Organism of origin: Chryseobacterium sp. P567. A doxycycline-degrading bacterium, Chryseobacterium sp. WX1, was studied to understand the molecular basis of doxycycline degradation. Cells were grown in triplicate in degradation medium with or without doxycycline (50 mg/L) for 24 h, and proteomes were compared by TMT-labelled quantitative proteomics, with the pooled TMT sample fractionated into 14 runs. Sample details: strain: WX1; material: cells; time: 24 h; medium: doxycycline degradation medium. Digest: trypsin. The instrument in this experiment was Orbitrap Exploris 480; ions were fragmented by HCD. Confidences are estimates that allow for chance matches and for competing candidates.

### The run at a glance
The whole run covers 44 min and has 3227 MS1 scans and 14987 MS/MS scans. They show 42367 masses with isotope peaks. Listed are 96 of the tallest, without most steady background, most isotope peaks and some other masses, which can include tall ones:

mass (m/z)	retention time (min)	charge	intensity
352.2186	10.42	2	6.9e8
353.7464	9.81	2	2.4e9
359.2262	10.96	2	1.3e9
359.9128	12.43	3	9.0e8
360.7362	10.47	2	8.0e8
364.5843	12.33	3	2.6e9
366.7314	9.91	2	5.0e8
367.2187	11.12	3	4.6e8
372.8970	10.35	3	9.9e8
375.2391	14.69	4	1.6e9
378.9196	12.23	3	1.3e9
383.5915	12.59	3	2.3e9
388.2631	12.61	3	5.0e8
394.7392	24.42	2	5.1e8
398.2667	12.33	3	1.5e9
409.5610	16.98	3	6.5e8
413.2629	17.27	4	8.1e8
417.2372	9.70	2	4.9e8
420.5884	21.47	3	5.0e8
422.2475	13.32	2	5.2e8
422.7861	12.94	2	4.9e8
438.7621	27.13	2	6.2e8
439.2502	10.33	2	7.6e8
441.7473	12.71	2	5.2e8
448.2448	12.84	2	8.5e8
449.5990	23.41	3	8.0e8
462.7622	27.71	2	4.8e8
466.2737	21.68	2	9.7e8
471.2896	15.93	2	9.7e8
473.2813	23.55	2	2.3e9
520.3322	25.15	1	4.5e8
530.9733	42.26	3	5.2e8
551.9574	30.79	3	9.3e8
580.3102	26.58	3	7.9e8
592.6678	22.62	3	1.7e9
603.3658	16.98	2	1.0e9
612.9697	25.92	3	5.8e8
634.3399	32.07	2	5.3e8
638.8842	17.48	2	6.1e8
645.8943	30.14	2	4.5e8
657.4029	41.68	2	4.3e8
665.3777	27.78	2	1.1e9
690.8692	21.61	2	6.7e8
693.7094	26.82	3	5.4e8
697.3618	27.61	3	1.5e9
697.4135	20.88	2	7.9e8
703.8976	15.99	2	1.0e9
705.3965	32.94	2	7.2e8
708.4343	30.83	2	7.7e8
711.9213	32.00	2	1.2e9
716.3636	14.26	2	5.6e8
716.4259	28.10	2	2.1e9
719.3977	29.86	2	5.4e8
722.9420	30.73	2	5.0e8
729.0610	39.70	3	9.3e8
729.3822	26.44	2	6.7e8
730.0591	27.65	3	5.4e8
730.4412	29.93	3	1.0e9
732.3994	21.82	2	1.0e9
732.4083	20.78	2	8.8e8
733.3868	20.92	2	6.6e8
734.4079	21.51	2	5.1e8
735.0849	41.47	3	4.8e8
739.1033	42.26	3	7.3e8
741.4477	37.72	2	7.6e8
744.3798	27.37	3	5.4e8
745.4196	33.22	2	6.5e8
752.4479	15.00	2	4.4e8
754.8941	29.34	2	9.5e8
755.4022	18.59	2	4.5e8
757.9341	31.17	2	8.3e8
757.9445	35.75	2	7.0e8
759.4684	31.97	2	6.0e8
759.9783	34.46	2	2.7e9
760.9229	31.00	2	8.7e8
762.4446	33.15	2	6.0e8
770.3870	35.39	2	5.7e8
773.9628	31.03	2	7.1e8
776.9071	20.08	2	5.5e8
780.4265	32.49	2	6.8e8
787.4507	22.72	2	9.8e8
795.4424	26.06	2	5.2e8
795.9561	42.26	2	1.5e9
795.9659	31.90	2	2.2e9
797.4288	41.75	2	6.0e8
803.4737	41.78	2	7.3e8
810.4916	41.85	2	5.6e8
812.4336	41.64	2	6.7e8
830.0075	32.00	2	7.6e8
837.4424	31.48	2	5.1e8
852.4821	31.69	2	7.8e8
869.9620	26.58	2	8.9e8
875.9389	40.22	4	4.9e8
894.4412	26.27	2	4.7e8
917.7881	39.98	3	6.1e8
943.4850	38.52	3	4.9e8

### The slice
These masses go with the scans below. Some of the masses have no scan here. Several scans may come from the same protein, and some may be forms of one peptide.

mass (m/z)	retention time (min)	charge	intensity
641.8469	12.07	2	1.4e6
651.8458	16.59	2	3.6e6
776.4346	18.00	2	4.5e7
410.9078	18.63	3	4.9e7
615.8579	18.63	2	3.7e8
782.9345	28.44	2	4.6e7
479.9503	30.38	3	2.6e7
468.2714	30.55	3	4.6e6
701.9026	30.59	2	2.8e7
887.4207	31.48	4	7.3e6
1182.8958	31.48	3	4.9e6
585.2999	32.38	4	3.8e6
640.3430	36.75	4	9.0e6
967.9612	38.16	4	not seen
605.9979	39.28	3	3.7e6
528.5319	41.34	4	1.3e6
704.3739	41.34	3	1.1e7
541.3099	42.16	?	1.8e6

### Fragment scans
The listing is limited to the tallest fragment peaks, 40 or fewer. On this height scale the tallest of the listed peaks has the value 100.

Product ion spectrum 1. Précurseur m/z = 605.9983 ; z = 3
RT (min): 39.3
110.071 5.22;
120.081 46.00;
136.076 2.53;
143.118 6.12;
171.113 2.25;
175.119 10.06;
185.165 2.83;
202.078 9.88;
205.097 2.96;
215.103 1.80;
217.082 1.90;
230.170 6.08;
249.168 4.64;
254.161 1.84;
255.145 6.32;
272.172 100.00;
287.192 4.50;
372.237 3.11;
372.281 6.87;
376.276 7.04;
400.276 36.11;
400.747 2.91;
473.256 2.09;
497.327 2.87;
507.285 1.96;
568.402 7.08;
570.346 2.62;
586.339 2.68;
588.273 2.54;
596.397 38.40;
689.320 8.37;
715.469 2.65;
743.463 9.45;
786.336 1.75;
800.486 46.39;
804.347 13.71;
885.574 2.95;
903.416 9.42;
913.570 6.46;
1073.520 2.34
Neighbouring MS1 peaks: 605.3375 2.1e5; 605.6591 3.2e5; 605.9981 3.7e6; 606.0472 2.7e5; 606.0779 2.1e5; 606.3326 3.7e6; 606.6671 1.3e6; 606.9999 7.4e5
Candidates, best first: {"[TMT6plex]-GIPVFGIVDTNSDPR": 0.99}
Protein: Small ribosomal subunit protein uS2 (rpsB, A0A411DHX8, Chryseobacterium indologenes)
Annotated peaks: 272.17 [y(2)]; 800.49 [b(6)]; 120.08 [immonium F]; 596.40 [b(4)]; 400.28 [b(2)]; 804.35 [y(7)]; 175.12 [y(1)]; 743.46 [b(5)]; 903.42 [y(8)]; 689.32 [y(6)]; 568.40 [a(4)]; 372.28 [a(2)]; 913.57 [b(7)]; 255.15 [y(2)-NH3]; 143.12 [int GI-CO]; 230.17 [intact tag]; 287.19 [b(1)]; 205.10 [int FG]; 885.57 [a(7)]; 497.33 [b(3)]; 715.47 [a(5)]; 588.27 [y(5)]; 1073.52 [y(10)]; 171.11 [int GI]; 217.08 [int DT]; 254.16 [y(2)-H2O]; 215.10 [int VD]; 786.34 [y(7)-H2O]

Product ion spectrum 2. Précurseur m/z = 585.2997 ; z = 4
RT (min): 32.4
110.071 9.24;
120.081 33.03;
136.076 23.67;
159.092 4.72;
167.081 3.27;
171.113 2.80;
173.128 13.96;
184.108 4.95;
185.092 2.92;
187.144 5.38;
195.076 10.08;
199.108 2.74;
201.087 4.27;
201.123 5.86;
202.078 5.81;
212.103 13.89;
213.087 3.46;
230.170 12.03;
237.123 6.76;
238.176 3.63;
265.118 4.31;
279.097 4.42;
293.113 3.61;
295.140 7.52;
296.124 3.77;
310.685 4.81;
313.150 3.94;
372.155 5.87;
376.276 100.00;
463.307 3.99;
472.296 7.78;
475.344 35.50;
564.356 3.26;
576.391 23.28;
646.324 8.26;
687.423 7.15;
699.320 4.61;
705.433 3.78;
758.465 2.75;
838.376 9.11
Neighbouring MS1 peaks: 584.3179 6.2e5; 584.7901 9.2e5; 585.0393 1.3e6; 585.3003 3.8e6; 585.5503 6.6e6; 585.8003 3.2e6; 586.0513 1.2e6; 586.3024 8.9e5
Candidates, best first: {"NPTYEEVVSHTTGFAETVK[TMT6plex]": 0.90}
Protein: Multifunctional fusion protein (msrB, A0A411DLF3, Chryseobacterium indologenes)
Annotated peaks: 376.28 [y(1)]; 475.34 [y(2)]; 120.08 [immonium F]; 136.08 [immonium Y]; 576.39 [y(3)]; 173.13 [int TV-CO]; 212.10 [b(2)]; 230.17 [intact tag]; 195.08 [b(2)-NH3]; 110.07 [immonium H]; 295.14 [b(3)-H2O]; 687.42 [y(4)-H2O]; 237.12 [int TY-CO]; 201.12 [int TV]; 184.11 [a(2)]; 699.32 [b(13)-H2O²⁺]; 265.12 [int TY]; 201.09 [int AE]; 313.15 [b(3)]; 705.43 [y(4)]; 296.12 [b(3)-NH3]; 238.18 [y(2)²⁺]; 293.11 [int YE]; 171.11 [int PT-CO]; 758.47 [y(5)-H2O]; 199.11 [int PT]

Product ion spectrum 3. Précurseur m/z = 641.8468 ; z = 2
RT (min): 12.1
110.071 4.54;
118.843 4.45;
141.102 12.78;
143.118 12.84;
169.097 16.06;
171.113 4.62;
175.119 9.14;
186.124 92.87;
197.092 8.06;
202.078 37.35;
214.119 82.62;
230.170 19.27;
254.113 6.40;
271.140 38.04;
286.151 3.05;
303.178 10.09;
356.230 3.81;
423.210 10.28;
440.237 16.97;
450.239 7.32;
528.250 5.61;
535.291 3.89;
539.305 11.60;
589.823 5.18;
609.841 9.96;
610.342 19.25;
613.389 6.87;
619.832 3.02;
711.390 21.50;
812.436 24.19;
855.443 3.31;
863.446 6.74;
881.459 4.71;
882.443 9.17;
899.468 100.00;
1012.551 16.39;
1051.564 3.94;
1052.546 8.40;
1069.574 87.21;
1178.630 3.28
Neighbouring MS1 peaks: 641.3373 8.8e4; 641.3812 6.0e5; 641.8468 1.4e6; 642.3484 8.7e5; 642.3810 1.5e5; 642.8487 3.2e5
Candidates, best first: {"NVGISTTAVHQR": 0.99}
Protein: Transcriptional regulator (AOB46_07090, A0A0N0ZWS4, Chryseobacterium indologenes)
Annotated peaks: 899.47 [y(8)]; 186.12 [a(2)]; 1069.57 [y(10)]; 214.12 [b(2)]; 271.14 [b(3)]; 812.44 [y(7)]; 711.39 [y(6)]; 610.34 [y(5)]; 440.24 [y(3)]; 1012.55 [y(9)]; 143.12 [int GI-CO]; 539.31 [y(4)]; 423.21 [y(3)-NH3]; 303.18 [y(2)]; 882.44 [y(8)-NH3]; 175.12 [y(1)]; 1052.55 [y(10)-NH3]; 197.09 [b(2)-NH3]; 450.24 [y(8)²⁺]; 254.11 [b(3)-NH3]; 881.46 [y(8)-H2O]; 171.11 [int GI]; 110.07 [immonium H]; 1051.56 [y(10)-H2O]; 535.29 [y(10)²⁺]; 286.15 [y(2)-NH3]

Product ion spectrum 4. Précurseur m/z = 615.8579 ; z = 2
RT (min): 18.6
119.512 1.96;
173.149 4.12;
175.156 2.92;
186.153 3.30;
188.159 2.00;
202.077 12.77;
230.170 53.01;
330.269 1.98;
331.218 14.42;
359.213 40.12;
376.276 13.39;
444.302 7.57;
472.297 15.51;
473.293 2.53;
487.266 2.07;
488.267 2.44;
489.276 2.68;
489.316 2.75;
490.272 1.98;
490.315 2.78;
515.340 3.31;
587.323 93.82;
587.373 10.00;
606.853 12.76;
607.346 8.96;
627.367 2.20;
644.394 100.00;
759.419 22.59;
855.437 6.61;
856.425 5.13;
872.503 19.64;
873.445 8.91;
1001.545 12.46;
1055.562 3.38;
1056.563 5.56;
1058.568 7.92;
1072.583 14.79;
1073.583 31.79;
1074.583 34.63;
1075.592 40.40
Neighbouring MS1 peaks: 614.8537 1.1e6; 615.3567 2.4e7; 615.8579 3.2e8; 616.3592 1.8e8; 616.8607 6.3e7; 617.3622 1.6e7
Candidates, best first: {"[TMT6plex]-EIDGPNK[TMT6plex]": 0.99}
Protein: Copper resistance protein NlpE (EU348_11790, A0A411DU31, Chryseobacterium indologenes)
Annotated peaks: 644.39 [y(4)]; 587.32 [b(3)]; 230.17 [intact tag]; 359.21 [b(1)]; 759.42 [y(5)]; 872.50 [y(6)]; 472.30 [b(2)]; 331.22 [a(1)]; 376.28 [y(1)]; 606.85 [precursor-H2O²⁺]; 587.37 [y(3)]; 607.35 [precursor-NH3²⁺]; 444.30 [a(2)]; 855.44 [b(6)]; 490.32 [y(2)]; 473.29 [y(2)-NH3]; 627.37 [y(4)-NH3]

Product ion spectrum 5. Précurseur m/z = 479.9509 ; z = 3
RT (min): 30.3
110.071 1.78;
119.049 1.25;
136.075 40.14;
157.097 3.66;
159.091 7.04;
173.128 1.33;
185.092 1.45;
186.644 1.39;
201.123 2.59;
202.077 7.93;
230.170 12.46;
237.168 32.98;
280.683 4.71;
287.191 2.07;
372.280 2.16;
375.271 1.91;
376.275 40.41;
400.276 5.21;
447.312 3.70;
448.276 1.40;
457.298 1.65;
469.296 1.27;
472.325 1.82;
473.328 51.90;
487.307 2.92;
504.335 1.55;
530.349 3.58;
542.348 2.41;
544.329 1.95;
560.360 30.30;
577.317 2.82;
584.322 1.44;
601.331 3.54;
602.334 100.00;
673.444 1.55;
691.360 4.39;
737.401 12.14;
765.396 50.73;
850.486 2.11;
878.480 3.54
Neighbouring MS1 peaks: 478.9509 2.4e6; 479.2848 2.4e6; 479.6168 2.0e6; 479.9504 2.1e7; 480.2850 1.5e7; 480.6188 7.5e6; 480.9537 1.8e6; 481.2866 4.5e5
Candidates, best first: {"[TMT6plex]-GISDYISPK[TMT6plex]": 0.99}
Protein: 3-deoxy-D-manno-octulosonate 8-phosphate phosphatase (EU348_19210, A0A411DS42, Chryseobacterium indologenes)
Annotated peaks: 602.33 [b(4)]; 473.33 [y(2)]; 765.40 [b(5)]; 376.28 [y(1)]; 136.08 [immonium Y]; 237.17 [y(2)²⁺]; 560.36 [y(3)]; 230.17 [intact tag]; 737.40 [a(5)]; 400.28 [b(2)]; 280.68 [y(3)²⁺]; 157.10 [int SP-CO]; 878.48 [b(6)]; 487.31 [b(3)]; 201.12 [int IS]; 542.35 [y(3)-H2O]; 372.28 [a(2)]; 850.49 [a(6)]; 287.19 [b(1)]; 673.44 [y(4)]; 185.09 [int SP]; 584.32 [b(4)-H2O]; 173.13 [int IS-CO]; 469.30 [b(3)-H2O]

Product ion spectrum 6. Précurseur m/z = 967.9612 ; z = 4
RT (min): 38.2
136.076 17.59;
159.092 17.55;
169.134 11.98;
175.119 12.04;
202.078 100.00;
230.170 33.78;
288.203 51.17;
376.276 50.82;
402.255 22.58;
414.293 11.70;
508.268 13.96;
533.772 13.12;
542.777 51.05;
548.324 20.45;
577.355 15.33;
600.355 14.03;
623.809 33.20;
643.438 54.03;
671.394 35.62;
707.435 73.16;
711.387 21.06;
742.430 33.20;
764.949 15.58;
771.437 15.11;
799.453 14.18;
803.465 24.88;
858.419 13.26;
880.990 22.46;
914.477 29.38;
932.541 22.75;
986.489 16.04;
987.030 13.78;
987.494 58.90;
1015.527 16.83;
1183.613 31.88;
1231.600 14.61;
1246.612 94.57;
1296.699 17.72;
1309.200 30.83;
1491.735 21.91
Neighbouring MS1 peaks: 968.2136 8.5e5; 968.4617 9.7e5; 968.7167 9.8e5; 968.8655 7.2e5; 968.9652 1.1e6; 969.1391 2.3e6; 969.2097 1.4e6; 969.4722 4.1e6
Candidates, best first: {"[TMT6plex]-ATPTAAGDTSENALDWAGTYEATVPC[Carbamidomethyl]ADC[Carbamidomethyl]PGIK[TMT6plex]": 0.90}
Protein: Copper resistance protein NlpE (EU348_11790, A0A411DU31, Chryseobacterium indologenes)
Annotated peaks: 1246.61 [y(9)]; 643.44 [y(4)]; 376.28 [y(1)]; 671.39 [b(5)]; 230.17 [intact tag]; 623.81 [y(9)²⁺]; 742.43 [b(6)]; 914.48 [b(8)]; 803.47 [y(5)]; 402.26 [b(2)]; 136.08 [immonium Y]; 159.09 [immonium W]; 1015.53 [b(9)]; 1231.60 [b(11)]; 799.45 [b(7)]; 600.36 [b(4)]

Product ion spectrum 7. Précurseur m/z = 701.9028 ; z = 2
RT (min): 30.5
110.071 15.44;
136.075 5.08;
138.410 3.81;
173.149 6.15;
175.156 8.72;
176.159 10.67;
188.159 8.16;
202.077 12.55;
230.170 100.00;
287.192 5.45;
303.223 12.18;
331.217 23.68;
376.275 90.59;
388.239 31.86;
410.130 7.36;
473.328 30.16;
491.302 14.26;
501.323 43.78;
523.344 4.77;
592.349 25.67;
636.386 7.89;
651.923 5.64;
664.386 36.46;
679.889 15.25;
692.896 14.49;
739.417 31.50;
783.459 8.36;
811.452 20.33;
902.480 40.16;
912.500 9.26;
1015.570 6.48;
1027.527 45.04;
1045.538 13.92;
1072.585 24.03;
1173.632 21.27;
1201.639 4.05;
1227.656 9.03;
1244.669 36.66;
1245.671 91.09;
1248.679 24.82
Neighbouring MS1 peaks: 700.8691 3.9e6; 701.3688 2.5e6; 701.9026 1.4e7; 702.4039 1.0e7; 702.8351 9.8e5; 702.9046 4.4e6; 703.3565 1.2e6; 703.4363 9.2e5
Candidates, best first: {"[TMT6plex]-TGIYFTDK[TMT6plex]": 0.99}
Protein: Multifunctional fusion protein (msrB, A0A411DLF3, Chryseobacterium indologenes)
Annotated peaks: 230.17 [intact tag]; 376.28 [y(1)]; 1027.53 [b(7)]; 501.32 [b(3)]; 902.48 [y(5)]; 664.39 [b(4)]; 388.24 [b(2)]; 739.42 [y(4)]; 473.33 [a(3)]; 592.35 [y(3)]; 1072.59 [y(7)]; 331.22 [b(1)]; 811.45 [b(5)]; 692.90 [precursor-H2O²⁺]; 491.30 [y(2)]; 303.22 [a(1)]; 912.50 [b(6)]; 783.46 [a(5)]; 1015.57 [y(6)]; 136.08 [immonium Y]

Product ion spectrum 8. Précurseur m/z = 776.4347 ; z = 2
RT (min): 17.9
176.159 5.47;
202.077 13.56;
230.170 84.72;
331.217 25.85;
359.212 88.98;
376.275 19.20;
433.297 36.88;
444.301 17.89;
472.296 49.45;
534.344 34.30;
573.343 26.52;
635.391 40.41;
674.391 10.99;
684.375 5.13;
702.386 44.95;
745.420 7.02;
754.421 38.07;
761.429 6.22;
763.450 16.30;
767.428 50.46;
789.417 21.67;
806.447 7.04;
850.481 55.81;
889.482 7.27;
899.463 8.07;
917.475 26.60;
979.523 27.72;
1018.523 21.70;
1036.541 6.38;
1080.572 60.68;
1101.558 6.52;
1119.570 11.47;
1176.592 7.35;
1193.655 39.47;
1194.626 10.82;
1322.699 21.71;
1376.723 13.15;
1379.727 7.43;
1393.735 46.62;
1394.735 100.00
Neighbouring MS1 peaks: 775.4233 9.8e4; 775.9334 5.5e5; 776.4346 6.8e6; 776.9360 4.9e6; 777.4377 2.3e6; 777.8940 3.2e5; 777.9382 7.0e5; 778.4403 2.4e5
Candidates, best first: {"[TMT6plex]-EITESQTTGK[TMT6plex]": 0.99}
Protein: NADH-quinone oxidoreductase subunit H (nuoH, A0A411DPH0, Chryseobacterium indologenes)
Annotated peaks: 359.21 [b(1)]; 230.17 [intact tag]; 1080.57 [y(8)]; 850.48 [y(6)]; 767.43 [precursor-H2O²⁺]; 472.30 [b(2)]; 702.39 [b(4)]; 635.39 [y(4)]; 1193.66 [y(9)]; 433.30 [y(2)]; 534.34 [y(3)]; 979.52 [y(7)]; 917.48 [b(6)]; 573.34 [b(3)]; 331.22 [a(1)]; 1018.52 [b(7)]; 789.42 [b(5)]; 376.28 [y(1)]; 444.30 [a(2)]; 763.45 [y(5)]; 1119.57 [b(8)]; 674.39 [a(4)]; 899.46 [b(6)-H2O]; 1176.59 [b(9)]; 889.48 [a(6)]; 1101.56 [b(8)-H2O]; 684.38 [b(4)-H2O]

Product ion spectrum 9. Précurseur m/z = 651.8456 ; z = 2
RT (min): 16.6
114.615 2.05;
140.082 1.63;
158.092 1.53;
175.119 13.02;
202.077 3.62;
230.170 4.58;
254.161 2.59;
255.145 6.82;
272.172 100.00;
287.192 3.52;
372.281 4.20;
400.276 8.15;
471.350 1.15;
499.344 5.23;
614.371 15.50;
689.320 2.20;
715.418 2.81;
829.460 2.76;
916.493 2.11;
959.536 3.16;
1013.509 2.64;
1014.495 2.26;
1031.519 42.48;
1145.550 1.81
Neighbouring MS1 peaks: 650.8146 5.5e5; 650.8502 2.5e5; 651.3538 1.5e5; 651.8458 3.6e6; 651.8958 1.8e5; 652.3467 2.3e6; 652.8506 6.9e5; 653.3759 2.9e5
Relative to scan 1, this peptide measures about 513.30 Da lighter. Shared peaks include scan 1's b(1), b(2), y(1), y(2) and y(6).
Candidates, best first: {"[TMT6plex]-GIVDTNSDPR": 0.99}
Protein: Small ribosomal subunit protein uS2 (rpsB, A0A411DHX8, Chryseobacterium indologenes)
Annotated peaks: 272.17 [y(2)]; 1031.52 [b(8)]; 614.37 [b(4)]; 175.12 [y(1)]; 400.28 [b(2)]; 255.15 [y(2)-NH3]; 499.34 [b(3)]; 230.17 [intact tag]; 372.28 [a(2)]; 287.19 [b(1)]; 715.42 [b(5)]; 829.46 [b(6)]; 1013.51 [b(8)-H2O]; 254.16 [y(2)-H2O]; 1014.50 [b(8)-NH3]; 689.32 [y(6)]; 916.49 [b(7)]; 158.09 [y(1)-NH3]; 471.35 [a(3)]

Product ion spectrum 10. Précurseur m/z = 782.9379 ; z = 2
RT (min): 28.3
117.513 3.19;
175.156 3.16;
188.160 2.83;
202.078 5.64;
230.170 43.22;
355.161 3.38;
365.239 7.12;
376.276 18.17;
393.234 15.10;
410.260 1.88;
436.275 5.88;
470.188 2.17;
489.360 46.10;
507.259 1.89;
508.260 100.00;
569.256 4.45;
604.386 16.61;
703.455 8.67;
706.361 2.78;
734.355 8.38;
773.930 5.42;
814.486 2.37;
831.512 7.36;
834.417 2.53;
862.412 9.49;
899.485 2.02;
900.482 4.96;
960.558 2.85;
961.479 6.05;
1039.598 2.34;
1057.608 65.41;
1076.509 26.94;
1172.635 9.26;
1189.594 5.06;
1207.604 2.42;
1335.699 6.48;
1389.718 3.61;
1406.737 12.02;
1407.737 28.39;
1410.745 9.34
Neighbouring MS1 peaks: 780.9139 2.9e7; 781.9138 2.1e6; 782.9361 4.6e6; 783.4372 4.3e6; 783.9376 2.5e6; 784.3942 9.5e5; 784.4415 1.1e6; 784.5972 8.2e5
Candidates, best first: {"[TMT6plex]-YDPEQVDLK[TMT6plex]": 0.99}
Protein: Multifunctional fusion protein (msrB, A0A411DLF3, Chryseobacterium indologenes)
Annotated peaks: 508.26 [b(2)]; 1057.61 [y(7)]; 489.36 [y(2)]; 230.17 [intact tag]; 1076.51 [b(7)]; 376.28 [y(1)]; 604.39 [y(3)]; 393.23 [b(1)]; 862.41 [b(5)]; 1172.64 [y(8)]; 703.46 [y(4)]; 734.36 [b(4)]; 831.51 [y(5)]; 365.24 [a(1)]; 961.48 [b(6)]; 773.93 [precursor-H2O²⁺]; 1189.59 [b(8)]; 569.26 [int PEQVD]; 355.16 [int PEQ]; 960.56 [y(6)]; 706.36 [a(4)]; 834.42 [a(5)]; 814.49 [y(5)-NH3]; 1039.60 [y(7)-H2O]; 470.19 [int DPEQ]

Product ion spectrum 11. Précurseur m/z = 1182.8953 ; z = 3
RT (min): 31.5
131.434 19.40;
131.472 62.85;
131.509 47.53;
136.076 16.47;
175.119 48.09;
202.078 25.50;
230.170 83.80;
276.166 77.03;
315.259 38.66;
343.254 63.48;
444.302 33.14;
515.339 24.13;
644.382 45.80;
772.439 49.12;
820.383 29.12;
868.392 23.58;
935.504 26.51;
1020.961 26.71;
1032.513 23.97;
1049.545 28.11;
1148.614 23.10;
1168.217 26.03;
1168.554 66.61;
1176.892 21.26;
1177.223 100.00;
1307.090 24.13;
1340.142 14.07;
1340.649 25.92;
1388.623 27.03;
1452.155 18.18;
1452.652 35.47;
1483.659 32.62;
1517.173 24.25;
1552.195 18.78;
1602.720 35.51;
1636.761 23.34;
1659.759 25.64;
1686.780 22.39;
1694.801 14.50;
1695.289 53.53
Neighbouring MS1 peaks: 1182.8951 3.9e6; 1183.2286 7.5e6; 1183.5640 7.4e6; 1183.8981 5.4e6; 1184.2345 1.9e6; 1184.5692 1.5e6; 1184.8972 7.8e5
Candidates, best first: {"[TMT6plex]-LTAEQYNVTQENGTERPFQNEYWNETR": 0.99}
Protein: Multifunctional fusion protein (msrB, A0A411DLF3, Chryseobacterium indologenes)
Annotated peaks: 1177.22 [precursor-NH3³⁺]; 230.17 [intact tag]; 276.17 [y(2)]; 343.25 [b(1)]; 772.44 [b(5)]; 175.12 [y(1)]; 644.38 [b(4)]; 315.26 [a(1)]; 1602.72 [y(26)²⁺]; 1452.65 [y(23)²⁺ M+1]; 444.30 [b(2)]; 1483.66 [y(11)]; 820.38 [y(12)²⁺]; 1049.55 [b(7)]; 1020.96 [y(16)²⁺]; 935.50 [b(6)]; 1340.65 [b(21)²⁺ M+1]; 515.34 [b(3)]; 1032.51 [b(16)²⁺]; 868.39 [y(6)]; 1148.61 [b(8)]; 1686.78 [b(26)²⁺]; 1176.89 [precursor-H2O³⁺]; 1552.20 [y(25)²⁺]; 1452.16 [y(23)²⁺]; 136.08 [immonium Y]; 1340.14 [b(21)²⁺]

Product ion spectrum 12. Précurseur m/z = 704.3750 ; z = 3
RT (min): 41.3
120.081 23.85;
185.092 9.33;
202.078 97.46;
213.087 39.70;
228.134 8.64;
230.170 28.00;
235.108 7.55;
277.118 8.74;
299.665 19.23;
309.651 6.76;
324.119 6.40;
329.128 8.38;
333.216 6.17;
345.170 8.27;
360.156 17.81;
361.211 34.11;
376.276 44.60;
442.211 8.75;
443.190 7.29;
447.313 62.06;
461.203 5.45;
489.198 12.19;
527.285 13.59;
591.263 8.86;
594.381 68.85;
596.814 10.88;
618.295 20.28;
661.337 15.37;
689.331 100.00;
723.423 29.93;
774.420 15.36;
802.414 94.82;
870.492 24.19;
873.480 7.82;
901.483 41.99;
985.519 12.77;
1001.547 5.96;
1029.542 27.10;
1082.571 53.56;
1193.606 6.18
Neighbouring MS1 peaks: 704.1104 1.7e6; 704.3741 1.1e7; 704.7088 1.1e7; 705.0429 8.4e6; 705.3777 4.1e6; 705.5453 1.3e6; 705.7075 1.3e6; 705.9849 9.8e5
Candidates, best first: {"[TMT6plex]-MPC[Carbamidomethyl]ALVQPDFEFAK[TMT6plex]": 0.99}
Protein: Long-chain fatty acid--CoA ligase (EU348_08450, A0A411DLF2, Chryseobacterium indologenes)
Annotated peaks: 689.33 [b(4)]; 802.41 [b(5)]; 594.38 [y(3)]; 447.31 [y(2)]; 1082.57 [y(7)]; 376.28 [y(1)]; 901.48 [b(6)]; 213.09 [int PD]; 361.21 [b(1)]; 723.42 [y(4)]; 230.17 [intact tag]; 1029.54 [b(7)]; 870.49 [y(5)]; 120.08 [immonium F]; 618.30 [b(3)]; 360.16 [int PDF]; 661.34 [a(4)]; 774.42 [a(5)]; 985.52 [y(6)]; 489.20 [int PDFE]; 596.81 [y(8)-H2O²⁺]; 185.09 [int PD-CO]; 442.21 [int PC[Carbamidomethyl]AL]; 277.12 [int FE]; 228.13 [int VQ]; 329.13 [int PC[Carbamidomethyl]A]; 1193.61 [y(8)-NH3]; 333.22 [a(1)]; 1001.55 [a(7)]

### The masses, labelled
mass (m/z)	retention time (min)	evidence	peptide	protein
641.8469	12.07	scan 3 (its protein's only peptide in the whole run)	NVGISTTAVHQR	Transcriptional regulator (A0A0N0ZWS4) (rests on one peptide)
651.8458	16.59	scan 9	[TMT6plex]-GIVDTNSDPR	rpsB
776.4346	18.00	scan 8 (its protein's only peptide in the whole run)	[TMT6plex]-EITESQTTGK[TMT6plex]	nuoH (rests on one peptide)
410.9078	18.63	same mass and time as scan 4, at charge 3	[TMT6plex]-EIDGPNK[TMT6plex]	Copper resistance protein NlpE (A0A411DU31)
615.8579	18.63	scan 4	[TMT6plex]-EIDGPNK[TMT6plex]	Copper resistance protein NlpE (A0A411DU31)
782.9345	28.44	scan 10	[TMT6plex]-YDPEQVDLK[TMT6plex]	msrB
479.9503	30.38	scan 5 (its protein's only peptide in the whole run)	[TMT6plex]-GISDYISPK[TMT6plex]	3-deoxy-D-manno-octulosonate 8-phosphate phosphatase (A0A411DS42) (rests on one peptide)
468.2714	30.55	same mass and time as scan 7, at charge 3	[TMT6plex]-TGIYFTDK[TMT6plex]	msrB
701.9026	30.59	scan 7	[TMT6plex]-TGIYFTDK[TMT6plex]	msrB
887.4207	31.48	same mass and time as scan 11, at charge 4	[TMT6plex]-LTAEQYNVTQENGTERPFQNEYWNETR	msrB
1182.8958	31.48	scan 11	[TMT6plex]-LTAEQYNVTQENGTERPFQNEYWNETR	msrB
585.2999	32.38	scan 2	NPTYEEVVSHTTGFAETVK[TMT6plex]	msrB
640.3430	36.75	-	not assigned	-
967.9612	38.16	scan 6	[TMT6plex]-ATPTAAGDTSENALDWAGTYEATVPC[Carbamidomethyl]ADC[Carbamidomethyl]PGIK[TMT6plex]	Copper resistance protein NlpE (A0A411DU31)
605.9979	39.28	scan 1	[TMT6plex]-GIPVFGIVDTNSDPR	rpsB
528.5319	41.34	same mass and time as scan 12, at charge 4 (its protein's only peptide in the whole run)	[TMT6plex]-MPC[Carbamidomethyl]ALVQPDFEFAK[TMT6plex]	Long-chain fatty acid--CoA ligase (A0A411DLF2) (rests on one peptide)
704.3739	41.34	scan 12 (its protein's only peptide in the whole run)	[TMT6plex]-MPC[Carbamidomethyl]ALVQPDFEFAK[TMT6plex]	Long-chain fatty acid--CoA ligase (A0A411DLF2) (rests on one peptide)
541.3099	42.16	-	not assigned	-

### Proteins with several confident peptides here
- Scans 1 and 9: 2 peptides of Small ribosomal subunit protein uS2 (rpsB, A0A411DHX8, Chryseobacterium indologenes). These scans cover residues 180-194 of its 253 residues.
- Scans 2, 7, 10 and 11: 4 peptides of Multifunctional fusion protein (msrB, A0A411DLF3, Chryseobacterium indologenes). These scans cover residues 84-102, 105-113, 141-148 and 231-257 of its 365 residues.
- Scans 4 and 6: 2 peptides of Copper resistance protein NlpE (EU348_11790, A0A411DU31, Chryseobacterium indologenes). These scans cover residues 48-80 and 146-152 of its 160 residues.